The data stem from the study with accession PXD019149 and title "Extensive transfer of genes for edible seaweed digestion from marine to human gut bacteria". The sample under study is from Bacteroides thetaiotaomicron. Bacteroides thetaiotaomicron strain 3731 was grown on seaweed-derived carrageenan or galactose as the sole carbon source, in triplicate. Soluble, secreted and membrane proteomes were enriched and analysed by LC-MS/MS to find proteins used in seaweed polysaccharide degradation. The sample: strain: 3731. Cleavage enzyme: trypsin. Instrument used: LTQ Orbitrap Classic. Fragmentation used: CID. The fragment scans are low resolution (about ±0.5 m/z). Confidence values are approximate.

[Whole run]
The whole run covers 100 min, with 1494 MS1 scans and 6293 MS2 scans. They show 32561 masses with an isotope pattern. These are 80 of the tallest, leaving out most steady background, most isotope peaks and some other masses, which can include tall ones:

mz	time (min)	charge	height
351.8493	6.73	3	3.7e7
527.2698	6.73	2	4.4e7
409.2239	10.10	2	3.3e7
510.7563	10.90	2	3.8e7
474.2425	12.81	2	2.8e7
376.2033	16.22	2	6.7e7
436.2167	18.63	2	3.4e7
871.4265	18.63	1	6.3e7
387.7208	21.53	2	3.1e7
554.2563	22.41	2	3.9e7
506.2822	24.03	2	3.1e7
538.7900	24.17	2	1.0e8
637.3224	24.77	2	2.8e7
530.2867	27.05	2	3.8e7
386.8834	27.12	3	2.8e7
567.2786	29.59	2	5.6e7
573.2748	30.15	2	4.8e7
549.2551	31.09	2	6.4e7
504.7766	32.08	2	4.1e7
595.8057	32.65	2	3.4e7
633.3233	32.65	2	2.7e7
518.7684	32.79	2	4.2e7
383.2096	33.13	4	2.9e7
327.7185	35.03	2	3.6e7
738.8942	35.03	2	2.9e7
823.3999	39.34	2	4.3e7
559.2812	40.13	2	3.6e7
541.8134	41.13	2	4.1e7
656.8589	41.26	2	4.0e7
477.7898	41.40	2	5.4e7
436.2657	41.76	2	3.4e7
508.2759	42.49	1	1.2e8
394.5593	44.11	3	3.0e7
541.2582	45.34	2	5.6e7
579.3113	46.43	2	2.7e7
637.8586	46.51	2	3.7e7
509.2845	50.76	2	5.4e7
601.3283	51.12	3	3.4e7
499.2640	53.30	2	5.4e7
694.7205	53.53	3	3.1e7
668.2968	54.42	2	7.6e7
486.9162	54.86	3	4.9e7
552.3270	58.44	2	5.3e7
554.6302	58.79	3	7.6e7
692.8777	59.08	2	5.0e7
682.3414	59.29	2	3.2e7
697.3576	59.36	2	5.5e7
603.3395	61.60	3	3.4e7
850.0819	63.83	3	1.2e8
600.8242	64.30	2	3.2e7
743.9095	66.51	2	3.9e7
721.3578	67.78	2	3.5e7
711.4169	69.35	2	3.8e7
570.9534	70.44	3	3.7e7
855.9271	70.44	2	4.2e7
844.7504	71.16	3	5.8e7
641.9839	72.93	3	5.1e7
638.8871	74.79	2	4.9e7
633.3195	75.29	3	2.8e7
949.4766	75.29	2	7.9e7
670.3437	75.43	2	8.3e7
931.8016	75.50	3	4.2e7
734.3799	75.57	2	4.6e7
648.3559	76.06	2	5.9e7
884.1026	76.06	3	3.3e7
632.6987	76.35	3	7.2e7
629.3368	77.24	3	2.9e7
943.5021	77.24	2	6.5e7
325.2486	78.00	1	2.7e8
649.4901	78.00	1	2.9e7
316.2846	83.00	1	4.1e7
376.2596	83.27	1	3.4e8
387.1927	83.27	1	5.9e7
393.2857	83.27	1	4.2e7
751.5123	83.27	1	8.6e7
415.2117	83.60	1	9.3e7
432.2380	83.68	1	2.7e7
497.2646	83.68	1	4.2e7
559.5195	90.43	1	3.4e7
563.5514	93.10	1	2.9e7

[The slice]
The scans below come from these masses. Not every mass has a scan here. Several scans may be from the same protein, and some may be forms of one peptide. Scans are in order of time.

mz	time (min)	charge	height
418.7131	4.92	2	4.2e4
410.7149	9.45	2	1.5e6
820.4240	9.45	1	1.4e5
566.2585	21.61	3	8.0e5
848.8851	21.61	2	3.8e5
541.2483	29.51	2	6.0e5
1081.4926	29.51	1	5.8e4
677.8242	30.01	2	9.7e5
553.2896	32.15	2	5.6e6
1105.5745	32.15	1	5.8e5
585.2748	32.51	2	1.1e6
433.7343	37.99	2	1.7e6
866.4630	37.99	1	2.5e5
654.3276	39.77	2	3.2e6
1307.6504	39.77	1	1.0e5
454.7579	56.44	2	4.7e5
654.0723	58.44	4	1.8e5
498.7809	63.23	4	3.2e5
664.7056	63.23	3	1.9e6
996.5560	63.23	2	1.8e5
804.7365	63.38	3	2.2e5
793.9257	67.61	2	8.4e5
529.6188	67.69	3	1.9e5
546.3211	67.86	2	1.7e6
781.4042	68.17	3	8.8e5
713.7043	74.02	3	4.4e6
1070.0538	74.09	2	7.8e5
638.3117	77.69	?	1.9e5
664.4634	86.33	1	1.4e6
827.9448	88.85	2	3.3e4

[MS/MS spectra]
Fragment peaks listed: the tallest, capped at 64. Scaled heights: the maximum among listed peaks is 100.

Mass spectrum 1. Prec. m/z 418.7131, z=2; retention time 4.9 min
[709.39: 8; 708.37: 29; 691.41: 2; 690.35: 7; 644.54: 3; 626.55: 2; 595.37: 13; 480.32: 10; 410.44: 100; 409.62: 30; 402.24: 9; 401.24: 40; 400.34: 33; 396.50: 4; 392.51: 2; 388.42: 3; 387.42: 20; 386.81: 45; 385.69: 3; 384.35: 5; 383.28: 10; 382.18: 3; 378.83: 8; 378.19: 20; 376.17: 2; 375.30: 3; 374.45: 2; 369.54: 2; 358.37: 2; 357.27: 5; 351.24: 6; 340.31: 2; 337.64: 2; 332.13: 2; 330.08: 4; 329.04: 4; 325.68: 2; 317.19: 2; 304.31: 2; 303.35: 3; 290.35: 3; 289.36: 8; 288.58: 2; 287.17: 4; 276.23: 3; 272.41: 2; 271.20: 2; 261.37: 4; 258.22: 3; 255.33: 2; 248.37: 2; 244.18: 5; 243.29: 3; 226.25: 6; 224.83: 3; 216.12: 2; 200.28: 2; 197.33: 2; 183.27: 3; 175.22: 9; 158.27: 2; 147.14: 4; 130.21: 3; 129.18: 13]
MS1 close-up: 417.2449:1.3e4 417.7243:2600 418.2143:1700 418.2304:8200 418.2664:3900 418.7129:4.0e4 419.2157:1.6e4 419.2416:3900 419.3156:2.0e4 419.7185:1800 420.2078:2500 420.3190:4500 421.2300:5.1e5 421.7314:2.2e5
Best candidate: KLDEGM[Oxidation]K (0.99)
From: DUF4494 domain-containing protein (KQP68_03075, A0ABD7UAS7)
Fragment annotation:
[709.39: 8 [y6 13C]; 708.37: 29 [y6]; 691.41: 2 [unassigned]; 690.35: 7 [unassigned]; 644.54: 3 [unassigned]; 626.55: 2 [unassigned]; 595.37: 13 [y5]; 480.32: 10 [y4]; 410.44: 100 [unassigned]; 409.62: 30 [precursor-H2O++]; 402.24: 9 [unassigned]; 401.24: 40 [unassigned]; 400.34: 33 [unassigned]; 396.50: 4 [unassigned]; 392.51: 2 [unassigned]; 388.42: 3 [unassigned]; 387.42: 20 [unassigned]; 386.81: 45 [unassigned]; 385.69: 3 [unassigned]; 384.35: 5 [unassigned]; 383.28: 10 [unassigned]; 382.18: 3 [unassigned]; 378.83: 8 [unassigned]; 378.19: 20 [unassigned]; 376.17: 2 [unassigned]; 375.30: 3 [unassigned]; 374.45: 2 [unassigned]; 369.54: 2 [unassigned]; 358.37: 2 [b3 13C]; 357.27: 5 [b3]; 351.24: 6 [y3]; 340.31: 2 [unassigned]; 337.64: 2 [unassigned]; 332.13: 2 [unassigned]; 330.08: 4 [unassigned]; 329.04: 4 [unassigned]; 325.68: 2 [unassigned]; 317.19: 2 [unassigned]; 304.31: 2 [unassigned]; 303.35: 3 [unassigned]; 290.35: 3 [unassigned]; 289.36: 8 [unassigned]; 288.58: 2 [unassigned]; 287.17: 4 [unassigned]; 276.23: 3 [y2-H2O]; 272.41: 2 [unassigned]; 271.20: 2 [unassigned]; 261.37: 4 [unassigned]; 258.22: 3 [unassigned]; 255.33: 2 [unassigned]; 248.37: 2 [unassigned]; 244.18: 5 [unassigned]; 243.29: 3 [unassigned]; 226.25: 6 [unassigned]; 224.83: 3 [unassigned]; 216.12: 2 [unassigned]; 200.28: 2 [unassigned]; 197.33: 2 [unassigned]; 183.27: 3 [unassigned]; 175.22: 9 [unassigned]; 158.27: 2 [unassigned]; 147.14: 4 [y1]; 130.21: 3 [unassigned]; 129.18: 13 [y1-H2O]]

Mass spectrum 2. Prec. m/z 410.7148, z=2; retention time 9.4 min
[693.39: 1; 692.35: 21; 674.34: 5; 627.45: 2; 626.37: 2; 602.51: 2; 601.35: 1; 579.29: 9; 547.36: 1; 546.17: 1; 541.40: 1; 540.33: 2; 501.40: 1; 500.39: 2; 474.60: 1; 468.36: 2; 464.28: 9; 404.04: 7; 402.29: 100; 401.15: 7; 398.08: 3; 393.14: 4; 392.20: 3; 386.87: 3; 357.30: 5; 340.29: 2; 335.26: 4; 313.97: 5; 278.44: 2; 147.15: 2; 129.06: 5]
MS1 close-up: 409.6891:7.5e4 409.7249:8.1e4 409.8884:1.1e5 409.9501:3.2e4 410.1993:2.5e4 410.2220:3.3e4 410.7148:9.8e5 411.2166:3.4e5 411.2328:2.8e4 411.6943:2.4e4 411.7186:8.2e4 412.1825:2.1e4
Relative to scan 1, this peptide measures about 16.00 Da lighter. The peaks in common include that scan's b3 and y1. Shifted by that mass: scan 1's y3 to 335.26, y4 to 464.28, y5 to 579.29, y6 to 692.35.
Best candidate: KLDEGMK (0.99)
From: DUF4494 domain-containing protein (KQP68_03075, A0ABD7UAS7)
Fragment annotation:
[693.39: 1 [y6 13C]; 692.35: 21 [y6]; 674.34: 5 [unassigned]; 627.45: 2 [unassigned]; 626.37: 2 [unassigned]; 602.51: 2 [unassigned]; 601.35: 1 [unassigned]; 579.29: 9 [y5]; 547.36: 1 [unassigned]; 546.17: 1 [unassigned]; 541.40: 1 [unassigned]; 540.33: 2 [unassigned]; 501.40: 1 [unassigned]; 500.39: 2 [unassigned]; 474.60: 1 [unassigned]; 468.36: 2 [unassigned]; 464.28: 9 [y4]; 404.04: 7 [unassigned]; 402.29: 100 [unassigned]; 401.15: 7 [unassigned]; 398.08: 3 [unassigned]; 393.14: 4 [unassigned]; 392.20: 3 [unassigned]; 386.87: 3 [unassigned]; 357.30: 5 [b3]; 340.29: 2 [unassigned]; 335.26: 4 [y3]; 313.97: 5 [unassigned]; 278.44: 2 [unassigned]; 147.15: 2 [y1]; 129.06: 5 [y1-H2O]]

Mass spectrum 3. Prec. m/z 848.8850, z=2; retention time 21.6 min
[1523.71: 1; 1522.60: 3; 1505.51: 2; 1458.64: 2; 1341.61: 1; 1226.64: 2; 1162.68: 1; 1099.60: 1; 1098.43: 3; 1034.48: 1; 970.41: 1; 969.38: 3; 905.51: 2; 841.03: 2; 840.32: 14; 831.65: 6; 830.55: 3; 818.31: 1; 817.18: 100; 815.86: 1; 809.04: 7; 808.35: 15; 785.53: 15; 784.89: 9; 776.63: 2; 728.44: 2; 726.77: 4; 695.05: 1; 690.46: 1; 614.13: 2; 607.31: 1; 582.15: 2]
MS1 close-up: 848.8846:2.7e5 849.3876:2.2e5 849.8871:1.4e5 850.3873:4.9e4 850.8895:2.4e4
Best candidate: NLQDKESQM[Oxidation]GM[Oxidation]IDR (0.90)
From: ATP synthase subunit b (atpF, Q8A9U9)
Fragment annotation:
[1523.71: 1 [b13 13C]; 1522.60: 3 [b13]; 1505.51: 2 [unassigned]; 1458.64: 2 [unassigned]; 1341.61: 1 [unassigned]; 1226.64: 2 [y10]; 1162.68: 1 [unassigned]; 1099.60: 1 [y9 13C]; 1098.43: 3 [y9]; 1034.48: 1 [unassigned]; 970.41: 1 [y8 13C]; 969.38: 3 [y8]; 905.51: 2 [unassigned]; 841.03: 2 [unassigned]; 840.32: 14 [unassigned]; 831.65: 6 [unassigned]; 830.55: 3 [unassigned]; 818.31: 1 [unassigned]; 817.18: 100 [unassigned]; 815.86: 1 [unassigned]; 809.04: 7 [unassigned]; 808.35: 15 [unassigned]; 785.53: 15 [unassigned]; 784.89: 9 [unassigned]; 776.63: 2 [unassigned]; 728.44: 2 [b6]; 726.77: 4 [unassigned]; 695.05: 1 [unassigned]; 690.46: 1 [unassigned]; 614.13: 2 [y10++]; 607.31: 1 [y5]; 582.15: 2 [unassigned]]

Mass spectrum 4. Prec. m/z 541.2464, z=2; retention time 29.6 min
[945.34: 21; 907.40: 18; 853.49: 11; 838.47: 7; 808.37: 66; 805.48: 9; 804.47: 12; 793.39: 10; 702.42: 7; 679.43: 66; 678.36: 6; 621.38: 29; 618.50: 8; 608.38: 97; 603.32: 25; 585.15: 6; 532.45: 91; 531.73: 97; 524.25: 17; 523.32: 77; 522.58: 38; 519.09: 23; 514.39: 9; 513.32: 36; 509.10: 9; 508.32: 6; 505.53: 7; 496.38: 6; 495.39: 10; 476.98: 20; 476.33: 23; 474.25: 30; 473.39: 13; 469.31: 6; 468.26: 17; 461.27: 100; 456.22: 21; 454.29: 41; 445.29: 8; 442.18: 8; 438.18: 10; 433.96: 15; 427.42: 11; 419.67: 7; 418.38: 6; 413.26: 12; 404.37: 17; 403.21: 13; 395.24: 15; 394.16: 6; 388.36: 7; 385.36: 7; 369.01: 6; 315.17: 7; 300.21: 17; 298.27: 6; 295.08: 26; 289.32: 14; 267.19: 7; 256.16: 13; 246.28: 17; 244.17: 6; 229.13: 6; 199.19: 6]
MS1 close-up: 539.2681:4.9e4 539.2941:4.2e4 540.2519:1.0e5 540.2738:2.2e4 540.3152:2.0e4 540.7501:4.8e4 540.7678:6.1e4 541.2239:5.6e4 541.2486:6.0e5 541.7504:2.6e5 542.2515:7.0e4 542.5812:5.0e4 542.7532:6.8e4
Best candidate: SSVEAFGDGGR (0.99)
From: DUF4980 domain-containing protein (KQP74_06620, A0AB34AME7)
Fragment annotation:
[945.34: 21 [unassigned]; 907.40: 18 [b10 or y9]; 853.49: 11 [unassigned]; 838.47: 7 [unassigned]; 808.37: 66 [y8]; 805.48: 9 [unassigned]; 804.47: 12 [unassigned]; 793.39: 10 [b8]; 702.42: 7 [unassigned]; 679.43: 66 [y7]; 678.36: 6 [b7]; 621.38: 29 [b6]; 618.50: 8 [unassigned]; 608.38: 97 [y6]; 603.32: 25 [b6-H2O]; 585.15: 6 [unassigned]; 532.45: 91 [precursor-H2O++]; 531.73: 97 [unassigned]; 524.25: 17 [unassigned]; 523.32: 77 [unassigned]; 522.58: 38 [unassigned]; 519.09: 23 [unassigned]; 514.39: 9 [unassigned]; 513.32: 36 [unassigned]; 509.10: 9 [unassigned]; 508.32: 6 [unassigned]; 505.53: 7 [unassigned]; 496.38: 6 [unassigned]; 495.39: 10 [unassigned]; 476.98: 20 [unassigned]; 476.33: 23 [unassigned]; 474.25: 30 [b5]; 473.39: 13 [unassigned]; 469.31: 6 [unassigned]; 468.26: 17 [unassigned]; 461.27: 100 [y5]; 456.22: 21 [b5-H2O]; 454.29: 41 [y9++]; 445.29: 8 [unassigned]; 442.18: 8 [unassigned]; 438.18: 10 [unassigned]; 433.96: 15 [unassigned]; 427.42: 11 [unassigned]; 419.67: 7 [unassigned]; 418.38: 6 [unassigned]; 413.26: 12 [unassigned]; 404.37: 17 [y4]; 403.21: 13 [b4]; 395.24: 15 [unassigned]; 394.16: 6 [unassigned]; 388.36: 7 [unassigned]; 385.36: 7 [b4-H2O]; 369.01: 6 [unassigned]; 315.17: 7 [unassigned]; 300.21: 17 [unassigned]; 298.27: 6 [unassigned]; 295.08: 26 [unassigned]; 289.32: 14 [y3]; 267.19: 7 [unassigned]; 256.16: 13 [b3-H2O]; 246.28: 17 [a3]; 244.17: 6 [unassigned]; 229.13: 6 [unassigned]; 199.19: 6 [unassigned]]

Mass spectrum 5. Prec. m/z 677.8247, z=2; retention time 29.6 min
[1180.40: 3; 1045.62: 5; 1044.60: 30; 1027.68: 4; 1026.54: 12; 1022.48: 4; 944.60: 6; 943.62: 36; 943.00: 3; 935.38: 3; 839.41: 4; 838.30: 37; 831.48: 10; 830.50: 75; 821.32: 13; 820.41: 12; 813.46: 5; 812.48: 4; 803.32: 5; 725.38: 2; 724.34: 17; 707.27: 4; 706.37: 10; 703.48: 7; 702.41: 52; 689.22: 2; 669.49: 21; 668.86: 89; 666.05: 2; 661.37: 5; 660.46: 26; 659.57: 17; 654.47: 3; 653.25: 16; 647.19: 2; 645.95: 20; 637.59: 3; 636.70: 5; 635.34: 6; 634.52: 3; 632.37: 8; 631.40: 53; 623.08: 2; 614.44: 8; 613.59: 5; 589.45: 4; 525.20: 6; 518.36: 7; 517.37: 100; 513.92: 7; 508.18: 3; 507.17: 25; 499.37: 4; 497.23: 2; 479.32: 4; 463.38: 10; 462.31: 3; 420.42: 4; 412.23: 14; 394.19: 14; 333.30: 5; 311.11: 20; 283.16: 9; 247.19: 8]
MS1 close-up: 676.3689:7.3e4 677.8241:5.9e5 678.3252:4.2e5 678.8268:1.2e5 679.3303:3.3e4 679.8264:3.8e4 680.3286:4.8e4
Best candidate: M[Oxidation]YTIQANPSGTR (0.99)
From: Uncharacterized protein (BatF92_15120, A0A0P0FN95)
Fragment annotation:
[1180.40: 3 [unassigned]; 1045.62: 5 [y10 13C]; 1044.60: 30 [y10]; 1027.68: 4 [y10-H2O 13C]; 1026.54: 12 [y10-H2O]; 1022.48: 4 [b9]; 944.60: 6 [y9 13C]; 943.62: 36 [y9]; 943.00: 3 [unassigned]; 935.38: 3 [b8]; 839.41: 4 [b7 13C]; 838.30: 37 [b7]; 831.48: 10 [y8 13C]; 830.50: 75 [y8]; 821.32: 13 [b7-NH3]; 820.41: 12 [b7-H2O]; 813.46: 5 [y8-NH3]; 812.48: 4 [y8-H2O]; 803.32: 5 [unassigned]; 725.38: 2 [b6 13C]; 724.34: 17 [b6]; 707.27: 4 [unassigned]; 706.37: 10 [b6-H2O]; 703.48: 7 [y7 13C]; 702.41: 52 [y7]; 689.22: 2 [unassigned]; 669.49: 21 [unassigned]; 668.86: 89 [precursor-H2O++]; 666.05: 2 [unassigned]; 661.37: 5 [unassigned]; 660.46: 26 [unassigned]; 659.57: 17 [unassigned]; 654.47: 3 [unassigned]; 653.25: 16 [b5]; 647.19: 2 [unassigned]; 645.95: 20 [unassigned]; 637.59: 3 [unassigned]; 636.70: 5 [unassigned]; 635.34: 6 [b5-H2O]; 634.52: 3 [unassigned]; 632.37: 8 [y6 13C]; 631.40: 53 [y6]; 623.08: 2 [unassigned]; 614.44: 8 [y6-NH3]; 613.59: 5 [unassigned]; 589.45: 4 [unassigned]; 525.20: 6 [b4]; 518.36: 7 [y5 13C]; 517.37: 100 [y5]; 513.92: 7 [unassigned]; 508.18: 3 [b4-H2O 13C]; 507.17: 25 [b4-H2O]; 499.37: 4 [y5-H2O]; 497.23: 2 [a4]; 479.32: 4 [unassigned]; 463.38: 10 [y9-H2O++]; 462.31: 3 [unassigned]; 420.42: 4 [y4]; 412.23: 14 [b3]; 394.19: 14 [b3-H2O]; 333.30: 5 [y3]; 311.11: 20 [b2]; 283.16: 9 [a2]; 247.19: 8 [unassigned]]

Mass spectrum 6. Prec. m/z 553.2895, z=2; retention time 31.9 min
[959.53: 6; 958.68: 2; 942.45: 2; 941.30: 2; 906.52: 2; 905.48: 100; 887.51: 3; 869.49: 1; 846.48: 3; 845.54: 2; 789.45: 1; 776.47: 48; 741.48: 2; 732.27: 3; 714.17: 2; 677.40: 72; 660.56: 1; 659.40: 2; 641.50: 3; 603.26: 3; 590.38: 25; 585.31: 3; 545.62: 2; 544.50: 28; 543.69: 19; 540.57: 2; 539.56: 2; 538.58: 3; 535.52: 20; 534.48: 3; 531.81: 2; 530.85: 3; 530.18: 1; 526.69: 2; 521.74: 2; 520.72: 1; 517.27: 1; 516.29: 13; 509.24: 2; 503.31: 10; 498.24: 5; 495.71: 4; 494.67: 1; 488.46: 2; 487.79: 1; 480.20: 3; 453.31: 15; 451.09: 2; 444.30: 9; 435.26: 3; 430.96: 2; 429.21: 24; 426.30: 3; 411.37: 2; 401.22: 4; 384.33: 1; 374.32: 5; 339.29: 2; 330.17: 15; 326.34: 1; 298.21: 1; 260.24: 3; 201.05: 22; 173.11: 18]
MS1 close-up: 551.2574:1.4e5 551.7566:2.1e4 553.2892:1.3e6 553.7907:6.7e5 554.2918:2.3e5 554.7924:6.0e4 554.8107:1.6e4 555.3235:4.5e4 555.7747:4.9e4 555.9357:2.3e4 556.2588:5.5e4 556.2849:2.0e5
Best candidate: SIEVSSENLK (0.99)
From: Uncharacterized protein (BatF92_15120, A0A0P0FN95)
Fragment annotation:
[959.53: 6 [b9]; 958.68: 2 [unassigned]; 942.45: 2 [unassigned]; 941.30: 2 [unassigned]; 906.52: 2 [y8 13C]; 905.48: 100 [y8]; 887.51: 3 [y8-H2O]; 869.49: 1 [unassigned]; 846.48: 3 [b8]; 845.54: 2 [unassigned]; 789.45: 1 [unassigned]; 776.47: 48 [y7]; 741.48: 2 [unassigned]; 732.27: 3 [b7]; 714.17: 2 [unassigned]; 677.40: 72 [y6]; 660.56: 1 [unassigned]; 659.40: 2 [y6-H2O]; 641.50: 3 [unassigned]; 603.26: 3 [b6]; 590.38: 25 [y5]; 585.31: 3 [b6-H2O]; 545.62: 2 [unassigned]; 544.50: 28 [precursor-H2O++]; 543.69: 19 [unassigned]; 540.57: 2 [unassigned]; 539.56: 2 [unassigned]; 538.58: 3 [unassigned]; 535.52: 20 [unassigned]; 534.48: 3 [unassigned]; 531.81: 2 [unassigned]; 530.85: 3 [unassigned]; 530.18: 1 [unassigned]; 526.69: 2 [unassigned]; 521.74: 2 [unassigned]; 520.72: 1 [unassigned]; 517.27: 1 [b5 13C]; 516.29: 13 [b5]; 509.24: 2 [unassigned]; 503.31: 10 [y4]; 498.24: 5 [b5-H2O]; 495.71: 4 [unassigned]; 494.67: 1 [unassigned]; 488.46: 2 [unassigned]; 487.79: 1 [unassigned]; 480.20: 3 [unassigned]; 453.31: 15 [y8++]; 451.09: 2 [unassigned]; 444.30: 9 [y8-H2O++]; 435.26: 3 [unassigned]; 430.96: 2 [unassigned]; 429.21: 24 [b4]; 426.30: 3 [unassigned]; 411.37: 2 [unassigned]; 401.22: 4 [a4]; 384.33: 1 [unassigned]; 374.32: 5 [y3]; 339.29: 2 [unassigned]; 330.17: 15 [b3]; 326.34: 1 [unassigned]; 298.21: 1 [unassigned]; 260.24: 3 [y2]; 201.05: 22 [b2]; 173.11: 18 [a2]]

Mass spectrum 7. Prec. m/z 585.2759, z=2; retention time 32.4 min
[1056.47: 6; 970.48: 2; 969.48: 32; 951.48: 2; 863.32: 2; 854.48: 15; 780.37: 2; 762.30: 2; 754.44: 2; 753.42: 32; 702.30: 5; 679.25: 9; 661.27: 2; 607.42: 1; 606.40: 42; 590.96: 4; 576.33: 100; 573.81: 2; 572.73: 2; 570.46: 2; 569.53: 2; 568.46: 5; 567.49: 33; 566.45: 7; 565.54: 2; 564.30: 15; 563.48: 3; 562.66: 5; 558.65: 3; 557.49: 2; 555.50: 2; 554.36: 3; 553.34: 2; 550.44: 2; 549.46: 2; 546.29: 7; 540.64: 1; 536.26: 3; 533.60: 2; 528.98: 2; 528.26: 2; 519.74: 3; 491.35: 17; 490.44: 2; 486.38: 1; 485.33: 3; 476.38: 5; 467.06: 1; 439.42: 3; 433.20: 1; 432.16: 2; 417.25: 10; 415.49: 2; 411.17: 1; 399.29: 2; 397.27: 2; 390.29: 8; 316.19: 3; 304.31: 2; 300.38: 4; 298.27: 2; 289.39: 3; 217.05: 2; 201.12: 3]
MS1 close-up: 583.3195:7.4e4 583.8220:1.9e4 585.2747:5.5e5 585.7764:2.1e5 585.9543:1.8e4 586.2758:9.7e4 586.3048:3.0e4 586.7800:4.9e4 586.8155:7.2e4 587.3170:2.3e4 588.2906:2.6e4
Best candidate: LSDTFDTTNR (0.99)
From: DUF4980 domain-containing protein (KQP74_06620, A0AB34AME7)
Fragment annotation:
[1056.47: 6 [y9]; 970.48: 2 [y8 13C]; 969.48: 32 [y8]; 951.48: 2 [y8-H2O]; 863.32: 2 [unassigned]; 854.48: 15 [y7]; 780.37: 2 [b7]; 762.30: 2 [b7-H2O]; 754.44: 2 [y6 13C]; 753.42: 32 [y6]; 702.30: 5 [unassigned]; 679.25: 9 [b6]; 661.27: 2 [b6-H2O]; 607.42: 1 [y5 13C]; 606.40: 42 [y5]; 590.96: 4 [unassigned]; 576.33: 100 [precursor-H2O++]; 573.81: 2 [unassigned]; 572.73: 2 [unassigned]; 570.46: 2 [unassigned]; 569.53: 2 [unassigned]; 568.46: 5 [unassigned]; 567.49: 33 [unassigned]; 566.45: 7 [unassigned]; 565.54: 2 [unassigned]; 564.30: 15 [b5]; 563.48: 3 [unassigned]; 562.66: 5 [unassigned]; 558.65: 3 [unassigned]; 557.49: 2 [unassigned]; 555.50: 2 [unassigned]; 554.36: 3 [unassigned]; 553.34: 2 [unassigned]; 550.44: 2 [unassigned]; 549.46: 2 [unassigned]; 546.29: 7 [b5-H2O]; 540.64: 1 [unassigned]; 536.26: 3 [unassigned]; 533.60: 2 [unassigned]; 528.98: 2 [y9++]; 528.26: 2 [unassigned]; 519.74: 3 [unassigned]; 491.35: 17 [y4]; 490.44: 2 [unassigned]; 486.38: 1 [unassigned]; 485.33: 3 [y8++]; 476.38: 5 [unassigned]; 467.06: 1 [unassigned]; 439.42: 3 [unassigned]; 433.20: 1 [unassigned]; 432.16: 2 [unassigned]; 417.25: 10 [b4]; 415.49: 2 [unassigned]; 411.17: 1 [unassigned]; 399.29: 2 [b4-H2O]; 397.27: 2 [unassigned]; 390.29: 8 [y3]; 316.19: 3 [b3]; 304.31: 2 [unassigned]; 300.38: 4 [unassigned]; 298.27: 2 [b3-H2O]; 289.39: 3 [unassigned]; 217.05: 2 [unassigned]; 201.12: 3 [b2]]

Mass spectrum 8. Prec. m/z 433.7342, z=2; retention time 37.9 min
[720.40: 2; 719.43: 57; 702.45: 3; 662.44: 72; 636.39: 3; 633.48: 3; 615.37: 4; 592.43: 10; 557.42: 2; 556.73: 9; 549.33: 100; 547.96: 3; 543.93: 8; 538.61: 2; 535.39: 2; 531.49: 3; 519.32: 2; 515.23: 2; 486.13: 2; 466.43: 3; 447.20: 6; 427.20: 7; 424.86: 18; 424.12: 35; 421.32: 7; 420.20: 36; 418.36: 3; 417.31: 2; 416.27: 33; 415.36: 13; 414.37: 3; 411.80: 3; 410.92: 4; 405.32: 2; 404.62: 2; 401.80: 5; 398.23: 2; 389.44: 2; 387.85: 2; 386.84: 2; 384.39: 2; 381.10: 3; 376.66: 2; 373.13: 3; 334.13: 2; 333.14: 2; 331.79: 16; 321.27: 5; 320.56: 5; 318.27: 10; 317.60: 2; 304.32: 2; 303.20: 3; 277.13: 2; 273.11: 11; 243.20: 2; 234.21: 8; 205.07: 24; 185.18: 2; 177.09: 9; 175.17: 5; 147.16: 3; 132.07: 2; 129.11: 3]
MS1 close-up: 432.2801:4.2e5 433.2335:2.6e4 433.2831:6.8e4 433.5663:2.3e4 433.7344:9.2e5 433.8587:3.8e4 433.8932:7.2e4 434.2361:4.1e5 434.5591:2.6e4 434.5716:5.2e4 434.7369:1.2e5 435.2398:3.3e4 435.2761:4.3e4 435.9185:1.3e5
Best candidate: FGIESVSK (0.99)
From: Glutaminase (glsA, Q8A4M8)
Fragment annotation:
[720.40: 2 [b7]; 719.43: 57 [y7]; 702.45: 3 [unassigned]; 662.44: 72 [y6]; 636.39: 3 [unassigned]; 633.48: 3 [b6]; 615.37: 4 [b6-H2O]; 592.43: 10 [unassigned]; 557.42: 2 [unassigned]; 556.73: 9 [unassigned]; 549.33: 100 [y5]; 547.96: 3 [unassigned]; 543.93: 8 [unassigned]; 538.61: 2 [unassigned]; 535.39: 2 [unassigned]; 531.49: 3 [unassigned]; 519.32: 2 [unassigned]; 515.23: 2 [unassigned]; 486.13: 2 [unassigned]; 466.43: 3 [unassigned]; 447.20: 6 [b4]; 427.20: 7 [unassigned]; 424.86: 18 [precursor-H2O++]; 424.12: 35 [unassigned]; 421.32: 7 [y4 13C]; 420.20: 36 [y4]; 418.36: 3 [unassigned]; 417.31: 2 [unassigned]; 416.27: 33 [unassigned]; 415.36: 13 [unassigned]; 414.37: 3 [unassigned]; 411.80: 3 [unassigned]; 410.92: 4 [unassigned]; 405.32: 2 [unassigned]; 404.62: 2 [unassigned]; 401.80: 5 [unassigned]; 398.23: 2 [unassigned]; 389.44: 2 [unassigned]; 387.85: 2 [unassigned]; 386.84: 2 [unassigned]; 384.39: 2 [unassigned]; 381.10: 3 [unassigned]; 376.66: 2 [unassigned]; 373.13: 3 [unassigned]; 334.13: 2 [unassigned]; 333.14: 2 [unassigned]; 331.79: 16 [y6++]; 321.27: 5 [unassigned]; 320.56: 5 [unassigned]; 318.27: 10 [b3]; 317.60: 2 [unassigned]; 304.32: 2 [unassigned]; 303.20: 3 [unassigned]; 277.13: 2 [unassigned]; 273.11: 11 [unassigned]; 243.20: 2 [unassigned]; 234.21: 8 [y2]; 205.07: 24 [b2]; 185.18: 2 [unassigned]; 177.09: 9 [a2]; 175.17: 5 [unassigned]; 147.16: 3 [y1]; 132.07: 2 [unassigned]; 129.11: 3 [y1-H2O]]

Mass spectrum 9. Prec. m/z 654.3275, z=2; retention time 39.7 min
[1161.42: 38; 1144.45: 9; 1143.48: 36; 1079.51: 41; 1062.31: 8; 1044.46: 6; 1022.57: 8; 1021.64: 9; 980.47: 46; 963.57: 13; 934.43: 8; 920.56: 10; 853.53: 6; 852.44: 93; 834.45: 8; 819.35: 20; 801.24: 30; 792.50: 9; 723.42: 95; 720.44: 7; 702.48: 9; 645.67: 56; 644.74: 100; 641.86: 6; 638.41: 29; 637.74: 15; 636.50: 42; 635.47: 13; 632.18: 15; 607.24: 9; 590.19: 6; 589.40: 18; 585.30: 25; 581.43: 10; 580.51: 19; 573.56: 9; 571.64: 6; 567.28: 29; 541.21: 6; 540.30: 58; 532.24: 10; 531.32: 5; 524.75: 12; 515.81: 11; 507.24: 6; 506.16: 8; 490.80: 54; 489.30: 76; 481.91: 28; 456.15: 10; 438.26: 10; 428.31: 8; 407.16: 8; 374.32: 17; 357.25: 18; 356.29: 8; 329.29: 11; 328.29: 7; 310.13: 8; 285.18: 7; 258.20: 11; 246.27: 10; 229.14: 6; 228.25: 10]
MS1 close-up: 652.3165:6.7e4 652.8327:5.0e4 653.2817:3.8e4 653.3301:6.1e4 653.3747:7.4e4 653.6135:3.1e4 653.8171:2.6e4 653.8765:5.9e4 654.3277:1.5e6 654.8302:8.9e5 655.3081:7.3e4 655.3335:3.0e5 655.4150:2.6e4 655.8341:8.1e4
Best candidate: EVVQEAYDQVK (0.99)
From: Glutaminase (glsA, Q8A4M8)
Fragment annotation:
[1161.42: 38 [b10]; 1144.45: 9 [b10-H2O 13C]; 1143.48: 36 [b10-H2O]; 1079.51: 41 [y9]; 1062.31: 8 [unassigned]; 1044.46: 6 [b9-H2O]; 1022.57: 8 [unassigned]; 1021.64: 9 [unassigned]; 980.47: 46 [y8]; 963.57: 13 [unassigned]; 934.43: 8 [b8]; 920.56: 10 [unassigned]; 853.53: 6 [y7 13C]; 852.44: 93 [y7]; 834.45: 8 [y7-H2O]; 819.35: 20 [b7]; 801.24: 30 [unassigned]; 792.50: 9 [unassigned]; 723.42: 95 [y6]; 720.44: 7 [unassigned]; 702.48: 9 [unassigned]; 645.67: 56 [unassigned]; 644.74: 100 [unassigned]; 641.86: 6 [unassigned]; 638.41: 29 [b6-H2O]; 637.74: 15 [unassigned]; 636.50: 42 [unassigned]; 635.47: 13 [unassigned]; 632.18: 15 [unassigned]; 607.24: 9 [unassigned]; 590.19: 6 [unassigned]; 589.40: 18 [unassigned]; 585.30: 25 [b5]; 581.43: 10 [unassigned]; 580.51: 19 [unassigned]; 573.56: 9 [unassigned]; 571.64: 6 [unassigned]; 567.28: 29 [b5-H2O]; 541.21: 6 [unassigned]; 540.30: 58 [y9++]; 532.24: 10 [unassigned]; 531.32: 5 [y9-H2O++]; 524.75: 12 [unassigned]; 515.81: 11 [unassigned]; 507.24: 6 [unassigned]; 506.16: 8 [unassigned]; 490.80: 54 [y8++]; 489.30: 76 [y4]; 481.91: 28 [y8-H2O++]; 456.15: 10 [b4]; 438.26: 10 [b4-H2O]; 428.31: 8 [a4]; 407.16: 8 [unassigned]; 374.32: 17 [y3]; 357.25: 18 [y3-NH3]; 356.29: 8 [y3-H2O]; 329.29: 11 [unassigned]; 328.29: 7 [b3]; 310.13: 8 [b3-H2O]; 285.18: 7 [unassigned]; 258.20: 11 [unassigned]; 246.27: 10 [y2]; 229.14: 6 [unassigned]; 228.25: 10 [y2-H2O]]

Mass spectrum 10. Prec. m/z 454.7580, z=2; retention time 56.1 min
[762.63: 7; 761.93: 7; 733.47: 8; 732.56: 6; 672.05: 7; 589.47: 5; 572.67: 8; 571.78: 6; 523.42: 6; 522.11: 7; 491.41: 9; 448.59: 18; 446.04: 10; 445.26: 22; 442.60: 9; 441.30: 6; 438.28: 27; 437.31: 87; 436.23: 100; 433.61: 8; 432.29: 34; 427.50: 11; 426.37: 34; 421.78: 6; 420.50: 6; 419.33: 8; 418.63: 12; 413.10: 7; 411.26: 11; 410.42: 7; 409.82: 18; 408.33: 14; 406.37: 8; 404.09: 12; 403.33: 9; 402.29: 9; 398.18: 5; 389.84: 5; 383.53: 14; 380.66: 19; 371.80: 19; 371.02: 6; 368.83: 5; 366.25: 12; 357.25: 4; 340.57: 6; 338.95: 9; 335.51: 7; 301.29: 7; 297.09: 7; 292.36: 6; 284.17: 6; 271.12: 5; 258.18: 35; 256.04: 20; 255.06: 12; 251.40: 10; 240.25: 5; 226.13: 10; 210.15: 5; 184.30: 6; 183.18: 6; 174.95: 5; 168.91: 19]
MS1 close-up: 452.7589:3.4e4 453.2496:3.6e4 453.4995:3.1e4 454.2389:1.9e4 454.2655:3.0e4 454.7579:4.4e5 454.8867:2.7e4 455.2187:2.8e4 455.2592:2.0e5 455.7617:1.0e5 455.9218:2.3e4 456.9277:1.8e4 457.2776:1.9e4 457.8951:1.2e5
Best candidate: no confident match

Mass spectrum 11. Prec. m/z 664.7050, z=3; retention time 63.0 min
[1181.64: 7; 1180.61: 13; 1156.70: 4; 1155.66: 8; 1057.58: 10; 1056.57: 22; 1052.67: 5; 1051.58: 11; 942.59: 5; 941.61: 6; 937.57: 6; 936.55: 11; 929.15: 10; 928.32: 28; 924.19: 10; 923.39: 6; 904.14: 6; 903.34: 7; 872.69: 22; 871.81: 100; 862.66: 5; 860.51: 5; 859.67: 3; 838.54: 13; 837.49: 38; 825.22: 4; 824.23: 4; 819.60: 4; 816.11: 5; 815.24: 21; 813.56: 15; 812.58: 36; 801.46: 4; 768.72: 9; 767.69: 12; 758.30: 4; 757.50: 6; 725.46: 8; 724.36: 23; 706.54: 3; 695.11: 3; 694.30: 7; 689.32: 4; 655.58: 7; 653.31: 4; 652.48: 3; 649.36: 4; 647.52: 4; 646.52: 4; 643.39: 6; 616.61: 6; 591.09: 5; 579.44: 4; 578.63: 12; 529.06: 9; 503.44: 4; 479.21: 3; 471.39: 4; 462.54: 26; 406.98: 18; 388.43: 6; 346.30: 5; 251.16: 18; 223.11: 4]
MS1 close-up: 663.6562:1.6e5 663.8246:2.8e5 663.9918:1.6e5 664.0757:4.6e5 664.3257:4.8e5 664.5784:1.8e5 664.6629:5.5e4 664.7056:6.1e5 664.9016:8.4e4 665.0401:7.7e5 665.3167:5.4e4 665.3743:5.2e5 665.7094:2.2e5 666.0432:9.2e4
Best candidate: HLIDSTGIVDEPVLDKLK (0.99)
From: Uncharacterized protein (BatF92_15120, A0A0P0FN95)
Fragment annotation:
[1181.64: 7 [b11 13C]; 1180.61: 13 [b11]; 1156.70: 4 [y10 13C]; 1155.66: 8 [y10]; 1057.58: 10 [y9 13C]; 1056.57: 22 [y9]; 1052.67: 5 [b10 13C]; 1051.58: 11 [b10]; 942.59: 5 [unassigned]; 941.61: 6 [y8]; 937.57: 6 [b9 13C]; 936.55: 11 [b9]; 929.15: 10 [unassigned]; 928.32: 28 [y17++]; 924.19: 10 [unassigned]; 923.39: 6 [unassigned]; 904.14: 6 [unassigned]; 903.34: 7 [unassigned]; 872.69: 22 [unassigned]; 871.81: 100 [y16++]; 862.66: 5 [unassigned]; 860.51: 5 [unassigned]; 859.67: 3 [unassigned]; 838.54: 13 [b8 13C]; 837.49: 38 [b8]; 825.22: 4 [unassigned]; 824.23: 4 [unassigned]; 819.60: 4 [unassigned]; 816.11: 5 [unassigned]; 815.24: 21 [y15++]; 813.56: 15 [y7 13C]; 812.58: 36 [y7]; 801.46: 4 [unassigned]; 768.72: 9 [unassigned]; 767.69: 12 [unassigned]; 758.30: 4 [unassigned]; 757.50: 6 [y14++]; 725.46: 8 [b7 13C]; 724.36: 23 [b7]; 706.54: 3 [unassigned]; 695.11: 3 [unassigned]; 694.30: 7 [unassigned]; 689.32: 4 [unassigned]; 655.58: 7 [unassigned]; 653.31: 4 [unassigned]; 652.48: 3 [unassigned]; 649.36: 4 [b6-H2O]; 647.52: 4 [unassigned]; 646.52: 4 [unassigned]; 643.39: 6 [unassigned]; 616.61: 6 [unassigned]; 591.09: 5 [unassigned]; 579.44: 4 [unassigned]; 578.63: 12 [y10++ or b16+++]; 529.06: 9 [y9++]; 503.44: 4 [y4]; 479.21: 3 [b4]; 471.39: 4 [y8++]; 462.54: 26 [unassigned]; 406.98: 18 [y7++]; 388.43: 6 [y3]; 346.30: 5 [b3-H2O]; 251.16: 18 [b2]; 223.11: 4 [a2]]

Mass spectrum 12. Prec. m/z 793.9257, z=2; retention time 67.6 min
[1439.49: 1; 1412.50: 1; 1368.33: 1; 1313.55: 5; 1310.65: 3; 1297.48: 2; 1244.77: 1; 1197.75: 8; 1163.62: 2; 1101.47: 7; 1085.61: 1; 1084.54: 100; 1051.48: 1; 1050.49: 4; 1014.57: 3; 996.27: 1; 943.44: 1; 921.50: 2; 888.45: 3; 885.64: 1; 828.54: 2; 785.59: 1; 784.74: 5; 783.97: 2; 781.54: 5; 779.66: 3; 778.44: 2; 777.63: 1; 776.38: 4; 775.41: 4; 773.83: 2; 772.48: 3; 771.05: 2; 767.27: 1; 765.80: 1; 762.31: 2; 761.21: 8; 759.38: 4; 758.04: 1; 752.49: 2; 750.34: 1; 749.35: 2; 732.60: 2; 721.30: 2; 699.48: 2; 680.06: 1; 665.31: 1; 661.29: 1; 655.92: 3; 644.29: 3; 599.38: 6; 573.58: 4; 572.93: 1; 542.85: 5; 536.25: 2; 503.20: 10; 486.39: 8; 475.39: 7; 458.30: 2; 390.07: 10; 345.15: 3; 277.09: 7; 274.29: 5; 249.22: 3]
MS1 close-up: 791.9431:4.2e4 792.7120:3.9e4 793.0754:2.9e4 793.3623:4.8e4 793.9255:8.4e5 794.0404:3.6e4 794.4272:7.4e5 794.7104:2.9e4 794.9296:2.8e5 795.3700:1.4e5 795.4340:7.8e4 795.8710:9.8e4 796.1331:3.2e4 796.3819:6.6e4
Best candidate: YLLLPVEDASPDVR (0.99)
From: DUF4980 domain-containing protein (KQP74_06620, A0AB34AME7)
Fragment annotation:
[1439.49: 1 [unassigned]; 1412.50: 1 [unassigned]; 1368.33: 1 [unassigned]; 1313.55: 5 [b12]; 1310.65: 3 [y12]; 1297.48: 2 [unassigned]; 1244.77: 1 [unassigned]; 1197.75: 8 [y11]; 1163.62: 2 [unassigned]; 1101.47: 7 [b10]; 1085.61: 1 [y10 13C]; 1084.54: 100 [y10]; 1051.48: 1 [unassigned]; 1050.49: 4 [unassigned]; 1014.57: 3 [b9]; 996.27: 1 [unassigned]; 943.44: 1 [unassigned]; 921.50: 2 [unassigned]; 888.45: 3 [y8]; 885.64: 1 [unassigned]; 828.54: 2 [unassigned]; 785.59: 1 [unassigned]; 784.74: 5 [unassigned]; 783.97: 2 [unassigned]; 781.54: 5 [unassigned]; 779.66: 3 [unassigned]; 778.44: 2 [unassigned]; 777.63: 1 [unassigned]; 776.38: 4 [unassigned]; 775.41: 4 [unassigned]; 773.83: 2 [unassigned]; 772.48: 3 [unassigned]; 771.05: 2 [unassigned]; 767.27: 1 [unassigned]; 765.80: 1 [unassigned]; 762.31: 2 [unassigned]; 761.21: 8 [unassigned]; 759.38: 4 [y7]; 758.04: 1 [unassigned]; 752.49: 2 [unassigned]; 750.34: 1 [unassigned]; 749.35: 2 [unassigned]; 732.60: 2 [unassigned]; 721.30: 2 [unassigned]; 699.48: 2 [unassigned]; 680.06: 1 [unassigned]; 665.31: 1 [unassigned]; 661.29: 1 [unassigned]; 655.92: 3 [y12++]; 644.29: 3 [y6]; 599.38: 6 [y11++]; 573.58: 4 [unassigned]; 572.93: 1 [unassigned]; 542.85: 5 [y10++]; 536.25: 2 [unassigned]; 503.20: 10 [b4]; 486.39: 8 [y4]; 475.39: 7 [a4]; 458.30: 2 [unassigned]; 390.07: 10 [b3]; 345.15: 3 [unassigned]; 277.09: 7 [b2]; 274.29: 5 [y2]; 249.22: 3 [a2]]

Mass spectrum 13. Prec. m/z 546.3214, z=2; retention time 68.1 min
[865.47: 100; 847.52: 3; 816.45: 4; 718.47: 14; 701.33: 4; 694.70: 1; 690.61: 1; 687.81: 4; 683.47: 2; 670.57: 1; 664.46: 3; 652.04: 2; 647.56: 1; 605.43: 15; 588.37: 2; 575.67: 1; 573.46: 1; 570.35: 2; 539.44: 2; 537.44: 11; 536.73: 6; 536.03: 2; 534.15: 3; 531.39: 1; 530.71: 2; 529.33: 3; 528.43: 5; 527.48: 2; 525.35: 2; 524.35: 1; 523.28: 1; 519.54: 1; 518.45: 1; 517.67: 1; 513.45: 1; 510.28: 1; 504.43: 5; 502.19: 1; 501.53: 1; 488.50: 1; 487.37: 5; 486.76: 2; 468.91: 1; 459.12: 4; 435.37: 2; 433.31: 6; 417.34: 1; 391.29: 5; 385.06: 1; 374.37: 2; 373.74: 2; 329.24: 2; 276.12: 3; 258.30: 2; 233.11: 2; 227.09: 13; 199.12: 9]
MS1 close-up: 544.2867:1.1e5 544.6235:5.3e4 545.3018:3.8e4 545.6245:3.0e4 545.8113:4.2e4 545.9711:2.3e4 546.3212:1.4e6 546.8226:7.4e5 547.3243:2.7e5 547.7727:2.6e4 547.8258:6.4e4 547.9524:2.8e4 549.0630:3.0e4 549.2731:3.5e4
Best candidate: LIFITLDEK (0.99)
From: DUF4494 domain-containing protein (KQP68_03075, A0ABD7UAS7)
Fragment annotation:
[865.47: 100 [y7]; 847.52: 3 [y7-H2O]; 816.45: 4 [b7]; 718.47: 14 [y6]; 701.33: 4 [unassigned]; 694.70: 1 [unassigned]; 690.61: 1 [unassigned]; 687.81: 4 [unassigned]; 683.47: 2 [unassigned]; 670.57: 1 [unassigned]; 664.46: 3 [unassigned]; 652.04: 2 [unassigned]; 647.56: 1 [unassigned]; 605.43: 15 [y5]; 588.37: 2 [unassigned]; 575.67: 1 [unassigned]; 573.46: 1 [unassigned]; 570.35: 2 [unassigned]; 539.44: 2 [unassigned]; 537.44: 11 [precursor-H2O++]; 536.73: 6 [unassigned]; 536.03: 2 [unassigned]; 534.15: 3 [unassigned]; 531.39: 1 [unassigned]; 530.71: 2 [unassigned]; 529.33: 3 [unassigned]; 528.43: 5 [unassigned]; 527.48: 2 [unassigned]; 525.35: 2 [unassigned]; 524.35: 1 [unassigned]; 523.28: 1 [unassigned]; 519.54: 1 [unassigned]; 518.45: 1 [unassigned]; 517.67: 1 [unassigned]; 513.45: 1 [unassigned]; 510.28: 1 [unassigned]; 504.43: 5 [y4]; 502.19: 1 [unassigned]; 501.53: 1 [unassigned]; 488.50: 1 [b4 13C]; 487.37: 5 [b4]; 486.76: 2 [unassigned]; 468.91: 1 [unassigned]; 459.12: 4 [unassigned]; 435.37: 2 [unassigned]; 433.31: 6 [y7++]; 417.34: 1 [unassigned]; 391.29: 5 [y3]; 385.06: 1 [unassigned]; 374.37: 2 [b3]; 373.74: 2 [unassigned]; 329.24: 2 [unassigned]; 276.12: 3 [y2]; 258.30: 2 [unassigned]; 233.11: 2 [unassigned]; 227.09: 13 [b2]; 199.12: 9 [a2]]

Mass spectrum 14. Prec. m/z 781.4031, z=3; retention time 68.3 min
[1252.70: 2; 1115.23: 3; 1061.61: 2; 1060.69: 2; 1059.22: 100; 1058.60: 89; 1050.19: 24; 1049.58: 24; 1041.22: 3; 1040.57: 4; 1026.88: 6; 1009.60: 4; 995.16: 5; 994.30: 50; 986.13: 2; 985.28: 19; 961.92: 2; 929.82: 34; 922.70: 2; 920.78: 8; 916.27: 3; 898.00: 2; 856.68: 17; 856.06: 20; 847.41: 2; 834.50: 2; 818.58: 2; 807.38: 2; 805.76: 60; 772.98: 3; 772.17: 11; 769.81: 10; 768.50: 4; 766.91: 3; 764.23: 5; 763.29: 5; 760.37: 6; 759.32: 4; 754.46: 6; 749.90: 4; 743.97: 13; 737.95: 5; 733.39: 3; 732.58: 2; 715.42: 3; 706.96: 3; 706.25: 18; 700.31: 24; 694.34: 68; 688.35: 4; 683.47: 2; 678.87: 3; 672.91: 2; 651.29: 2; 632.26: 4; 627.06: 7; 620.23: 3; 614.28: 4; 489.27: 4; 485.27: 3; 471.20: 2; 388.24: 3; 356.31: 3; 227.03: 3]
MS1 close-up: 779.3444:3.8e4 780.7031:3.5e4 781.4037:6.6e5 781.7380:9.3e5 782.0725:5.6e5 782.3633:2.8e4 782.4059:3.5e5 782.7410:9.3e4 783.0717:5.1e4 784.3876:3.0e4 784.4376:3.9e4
Best candidate: IIEEM[Oxidation]TPFITGEFTVSDIKR (0.70); or IIEEM[Oxidation]TPFISGEFTISDIKR (0.15)
From: DUF4494 domain-containing protein (KQP68_03075, A0ABD7UAS7), if the peptide is right
Fragment annotation (top candidate):
[1252.70: 2 [y11]; 1115.23: 3 [y19++]; 1061.61: 2 [unassigned]; 1060.69: 2 [unassigned]; 1059.22: 100 [unassigned]; 1058.60: 89 [y18++]; 1050.19: 24 [unassigned]; 1049.58: 24 [y18-H2O++]; 1041.22: 3 [unassigned]; 1040.57: 4 [unassigned]; 1026.88: 6 [unassigned]; 1009.60: 4 [unassigned]; 995.16: 5 [unassigned]; 994.30: 50 [y17++]; 986.13: 2 [unassigned]; 985.28: 19 [y17-H2O++]; 961.92: 2 [unassigned]; 929.82: 34 [y16++]; 922.70: 2 [unassigned]; 920.78: 8 [y16-H2O++ or y16-NH3++]; 916.27: 3 [unassigned]; 898.00: 2 [unassigned]; 856.68: 17 [unassigned]; 856.06: 20 [y15++]; 847.41: 2 [unassigned]; 834.50: 2 [unassigned]; 818.58: 2 [unassigned]; 807.38: 2 [unassigned]; 805.76: 60 [y14++]; 772.98: 3 [unassigned]; 772.17: 11 [unassigned]; 769.81: 10 [unassigned]; 768.50: 4 [unassigned]; 766.91: 3 [unassigned]; 764.23: 5 [unassigned]; 763.29: 5 [unassigned]; 760.37: 6 [unassigned]; 759.32: 4 [unassigned]; 754.46: 6 [unassigned]; 749.90: 4 [unassigned]; 743.97: 13 [y19+++]; 737.95: 5 [unassigned]; 733.39: 3 [b6]; 732.58: 2 [unassigned]; 715.42: 3 [b6-H2O]; 706.96: 3 [unassigned]; 706.25: 18 [y18+++]; 700.31: 24 [y6-NH3 or y18-H2O+++]; 694.34: 68 [unassigned]; 688.35: 4 [unassigned]; 683.47: 2 [y12++]; 678.87: 3 [unassigned]; 672.91: 2 [unassigned]; 651.29: 2 [unassigned]; 632.26: 4 [b5]; 627.06: 7 [y11++]; 620.23: 3 [unassigned]; 614.28: 4 [unassigned]; 489.27: 4 [unassigned]; 485.27: 3 [b4]; 471.20: 2 [unassigned]; 388.24: 3 [unassigned]; 356.31: 3 [b3]; 227.03: 3 [b2]]

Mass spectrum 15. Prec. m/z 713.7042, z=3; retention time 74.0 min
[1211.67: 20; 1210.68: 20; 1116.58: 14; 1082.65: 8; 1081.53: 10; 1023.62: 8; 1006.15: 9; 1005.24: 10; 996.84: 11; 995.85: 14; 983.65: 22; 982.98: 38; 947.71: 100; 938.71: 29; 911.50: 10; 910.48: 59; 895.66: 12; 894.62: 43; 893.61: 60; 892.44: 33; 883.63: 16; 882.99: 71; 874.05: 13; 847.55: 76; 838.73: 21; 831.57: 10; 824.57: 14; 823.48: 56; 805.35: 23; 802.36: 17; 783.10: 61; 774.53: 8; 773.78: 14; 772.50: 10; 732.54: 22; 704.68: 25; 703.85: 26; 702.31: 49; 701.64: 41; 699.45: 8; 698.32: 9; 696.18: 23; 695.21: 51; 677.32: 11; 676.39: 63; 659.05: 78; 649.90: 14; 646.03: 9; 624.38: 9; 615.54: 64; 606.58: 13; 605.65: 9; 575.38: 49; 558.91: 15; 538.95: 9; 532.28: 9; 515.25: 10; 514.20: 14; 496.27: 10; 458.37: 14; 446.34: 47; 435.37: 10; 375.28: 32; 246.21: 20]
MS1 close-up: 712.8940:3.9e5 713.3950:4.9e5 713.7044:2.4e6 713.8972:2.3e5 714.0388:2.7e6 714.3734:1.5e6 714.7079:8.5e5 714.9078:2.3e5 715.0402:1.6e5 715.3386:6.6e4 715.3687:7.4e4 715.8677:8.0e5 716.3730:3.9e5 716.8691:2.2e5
Best candidate: KVTEPYLVDALSFTEAEAR (0.99)
From: DUF4494 domain-containing protein (KQP68_03075, A0ABD7UAS7)
Fragment annotation:
[1211.67: 20 [unassigned]; 1210.68: 20 [unassigned]; 1116.58: 14 [b10]; 1082.65: 8 [unassigned]; 1081.53: 10 [unassigned]; 1023.62: 8 [y9]; 1006.15: 9 [unassigned]; 1005.24: 10 [unassigned]; 996.84: 11 [unassigned]; 995.85: 14 [unassigned]; 983.65: 22 [unassigned]; 982.98: 38 [b18++]; 947.71: 100 [b17++]; 938.71: 29 [b17-H2O++]; 911.50: 10 [y8 13C]; 910.48: 59 [y8]; 895.66: 12 [unassigned]; 894.62: 43 [unassigned]; 893.61: 60 [unassigned]; 892.44: 33 [unassigned]; 883.63: 16 [unassigned]; 882.99: 71 [b16++]; 874.05: 13 [b16-H2O++]; 847.55: 76 [b15++]; 838.73: 21 [b15-H2O++]; 831.57: 10 [b7]; 824.57: 14 [y7 13C]; 823.48: 56 [y7]; 805.35: 23 [unassigned]; 802.36: 17 [unassigned]; 783.10: 61 [b14++]; 774.53: 8 [unassigned]; 773.78: 14 [unassigned]; 772.50: 10 [unassigned]; 732.54: 22 [b13++]; 704.68: 25 [unassigned]; 703.85: 26 [unassigned]; 702.31: 49 [unassigned]; 701.64: 41 [unassigned]; 699.45: 8 [unassigned]; 698.32: 9 [unassigned]; 696.18: 23 [unassigned]; 695.21: 51 [unassigned]; 677.32: 11 [y6 13C]; 676.39: 63 [y6]; 659.05: 78 [b12++]; 649.90: 14 [b12-H2O++]; 646.03: 9 [y12-H2O++]; 624.38: 9 [unassigned]; 615.54: 64 [b11++]; 606.58: 13 [b11-H2O++]; 605.65: 9 [y11++]; 575.38: 49 [y5]; 558.91: 15 [b10++]; 538.95: 9 [y10-H2O++]; 532.28: 9 [unassigned]; 515.25: 10 [unassigned]; 514.20: 14 [unassigned]; 496.27: 10 [unassigned]; 458.37: 14 [b4]; 446.34: 47 [y4]; 435.37: 10 [unassigned]; 375.28: 32 [y3]; 246.21: 20 [y2]]

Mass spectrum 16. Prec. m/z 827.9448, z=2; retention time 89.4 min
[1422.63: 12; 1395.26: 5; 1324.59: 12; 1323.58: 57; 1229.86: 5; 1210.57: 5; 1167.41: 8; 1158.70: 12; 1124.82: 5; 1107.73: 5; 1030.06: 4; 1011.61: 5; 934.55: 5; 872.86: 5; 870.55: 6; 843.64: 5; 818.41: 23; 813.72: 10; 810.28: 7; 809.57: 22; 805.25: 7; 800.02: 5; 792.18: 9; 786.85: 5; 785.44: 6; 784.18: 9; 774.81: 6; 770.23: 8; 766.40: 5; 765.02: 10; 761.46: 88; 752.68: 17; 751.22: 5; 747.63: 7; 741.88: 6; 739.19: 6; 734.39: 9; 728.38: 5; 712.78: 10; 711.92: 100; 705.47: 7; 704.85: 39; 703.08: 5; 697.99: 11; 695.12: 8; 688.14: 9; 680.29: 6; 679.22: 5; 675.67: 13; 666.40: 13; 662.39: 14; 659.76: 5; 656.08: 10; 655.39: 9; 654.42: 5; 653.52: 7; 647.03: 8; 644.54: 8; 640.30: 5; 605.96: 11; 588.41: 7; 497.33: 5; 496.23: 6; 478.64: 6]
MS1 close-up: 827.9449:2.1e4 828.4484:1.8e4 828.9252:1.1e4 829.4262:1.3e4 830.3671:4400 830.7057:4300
Best candidate: LGLNVFSDNHLIVVD (0.99)
From: Glutaminase (glsA, Q8A4M8)
Fragment annotation:
[1422.63: 12 [b13]; 1395.26: 5 [unassigned]; 1324.59: 12 [b12 13C]; 1323.58: 57 [b12]; 1229.86: 5 [unassigned]; 1210.57: 5 [b11]; 1167.41: 8 [unassigned]; 1158.70: 12 [y10]; 1124.82: 5 [unassigned]; 1107.73: 5 [unassigned]; 1030.06: 4 [unassigned]; 1011.61: 5 [y9]; 934.55: 5 [unassigned]; 872.86: 5 [unassigned]; 870.55: 6 [unassigned]; 843.64: 5 [unassigned]; 818.41: 23 [unassigned]; 813.72: 10 [unassigned]; 810.28: 7 [unassigned]; 809.57: 22 [y7]; 805.25: 7 [unassigned]; 800.02: 5 [unassigned]; 792.18: 9 [unassigned]; 786.85: 5 [unassigned]; 785.44: 6 [unassigned]; 784.18: 9 [unassigned]; 774.81: 6 [unassigned]; 770.23: 8 [unassigned]; 766.40: 5 [unassigned]; 765.02: 10 [unassigned]; 761.46: 88 [b14++]; 752.68: 17 [unassigned]; 751.22: 5 [unassigned]; 747.63: 7 [unassigned]; 741.88: 6 [unassigned]; 739.19: 6 [unassigned]; 734.39: 9 [unassigned]; 728.38: 5 [unassigned]; 712.78: 10 [unassigned]; 711.92: 100 [b13++]; 705.47: 7 [unassigned]; 704.85: 39 [unassigned]; 703.08: 5 [unassigned]; 697.99: 11 [unassigned]; 695.12: 8 [unassigned]; 688.14: 9 [unassigned]; 680.29: 6 [unassigned]; 679.22: 5 [unassigned]; 675.67: 13 [unassigned]; 666.40: 13 [unassigned]; 662.39: 14 [b12++]; 659.76: 5 [unassigned]; 656.08: 10 [unassigned]; 655.39: 9 [unassigned]; 654.42: 5 [unassigned]; 653.52: 7 [unassigned]; 647.03: 8 [unassigned]; 644.54: 8 [b6]; 640.30: 5 [unassigned]; 605.96: 11 [b11++]; 588.41: 7 [unassigned]; 497.33: 5 [unassigned]; 496.23: 6 [unassigned]; 478.64: 6 [unassigned]]

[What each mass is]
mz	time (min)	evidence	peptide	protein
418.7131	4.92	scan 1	KLDEGM[Oxidation]K	DUF4494 domain-containing protein (A0ABD7UAS7)
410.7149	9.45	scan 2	KLDEGMK	DUF4494 domain-containing protein (A0ABD7UAS7)
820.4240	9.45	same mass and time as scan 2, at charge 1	KLDEGMK	DUF4494 domain-containing protein (A0ABD7UAS7)
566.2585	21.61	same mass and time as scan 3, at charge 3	NLQDKESQM[Oxidation]GM[Oxidation]IDR	atpF
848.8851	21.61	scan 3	NLQDKESQM[Oxidation]GM[Oxidation]IDR	atpF
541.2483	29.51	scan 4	SSVEAFGDGGR	DUF4980 domain-containing protein (A0AB34AME7)
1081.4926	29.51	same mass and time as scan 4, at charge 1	SSVEAFGDGGR	DUF4980 domain-containing protein (A0AB34AME7)
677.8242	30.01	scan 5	M[Oxidation]YTIQANPSGTR	Uncharacterized protein (A0A0P0FN95)
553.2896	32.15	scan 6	SIEVSSENLK	Uncharacterized protein (A0A0P0FN95)
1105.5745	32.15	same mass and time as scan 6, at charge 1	SIEVSSENLK	Uncharacterized protein (A0A0P0FN95)
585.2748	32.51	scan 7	LSDTFDTTNR	DUF4980 domain-containing protein (A0AB34AME7)
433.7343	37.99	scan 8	FGIESVSK	glsA
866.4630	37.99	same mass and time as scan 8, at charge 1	FGIESVSK	glsA
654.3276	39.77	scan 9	EVVQEAYDQVK	glsA
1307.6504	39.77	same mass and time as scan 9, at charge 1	EVVQEAYDQVK	glsA
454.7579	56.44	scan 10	unassigned	-
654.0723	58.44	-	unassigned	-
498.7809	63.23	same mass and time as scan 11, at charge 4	HLIDSTGIVDEPVLDKLK	Uncharacterized protein (A0A0P0FN95)
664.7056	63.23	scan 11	HLIDSTGIVDEPVLDKLK	Uncharacterized protein (A0A0P0FN95)
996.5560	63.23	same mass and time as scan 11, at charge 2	HLIDSTGIVDEPVLDKLK	Uncharacterized protein (A0A0P0FN95)
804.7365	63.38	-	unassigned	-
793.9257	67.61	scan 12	YLLLPVEDASPDVR	DUF4980 domain-containing protein (A0AB34AME7)
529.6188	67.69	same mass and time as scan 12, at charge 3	YLLLPVEDASPDVR	DUF4980 domain-containing protein (A0AB34AME7)
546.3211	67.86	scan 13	LIFITLDEK	DUF4494 domain-containing protein (A0ABD7UAS7)
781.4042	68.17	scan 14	IIEEM[Oxidation]TPFITGEFTVSDIKR (uncertain)	DUF4494 domain-containing protein (A0ABD7UAS7), if the peptide is right
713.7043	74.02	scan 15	KVTEPYLVDALSFTEAEAR	DUF4494 domain-containing protein (A0ABD7UAS7)
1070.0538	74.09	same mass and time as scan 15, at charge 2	KVTEPYLVDALSFTEAEAR	DUF4494 domain-containing protein (A0ABD7UAS7)
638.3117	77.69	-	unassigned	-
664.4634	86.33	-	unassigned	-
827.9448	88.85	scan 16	LGLNVFSDNHLIVVD	glsA

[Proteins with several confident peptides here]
- Scans 1, 2, 13 and 15: 3 peptides of DUF4494 domain-containing protein (KQP68_03075, A0ABD7UAS7). These scans cover residues 22-40, 82-90 and 114-120 of its 203 residues. Scan 14 may belong here too.
- Scans 4, 7 and 12: 3 peptides of DUF4980 domain-containing protein (KQP74_06620, A0AB34AME7). These scans cover residues 53-66, 133-142 and 563-573 of its 610 residues.
- Scans 5, 6 and 11: 3 peptides of Uncharacterized protein (BatF92_15120, A0A0P0FN95). These scans cover residues 1-22 and 32-49 of its 105 residues.
- Scans 8, 9 and 16: 3 peptides of Glutaminase (glsA, Q8A4M8). These scans cover residues 12-22, 65-72 and 307-321 of its 321 residues.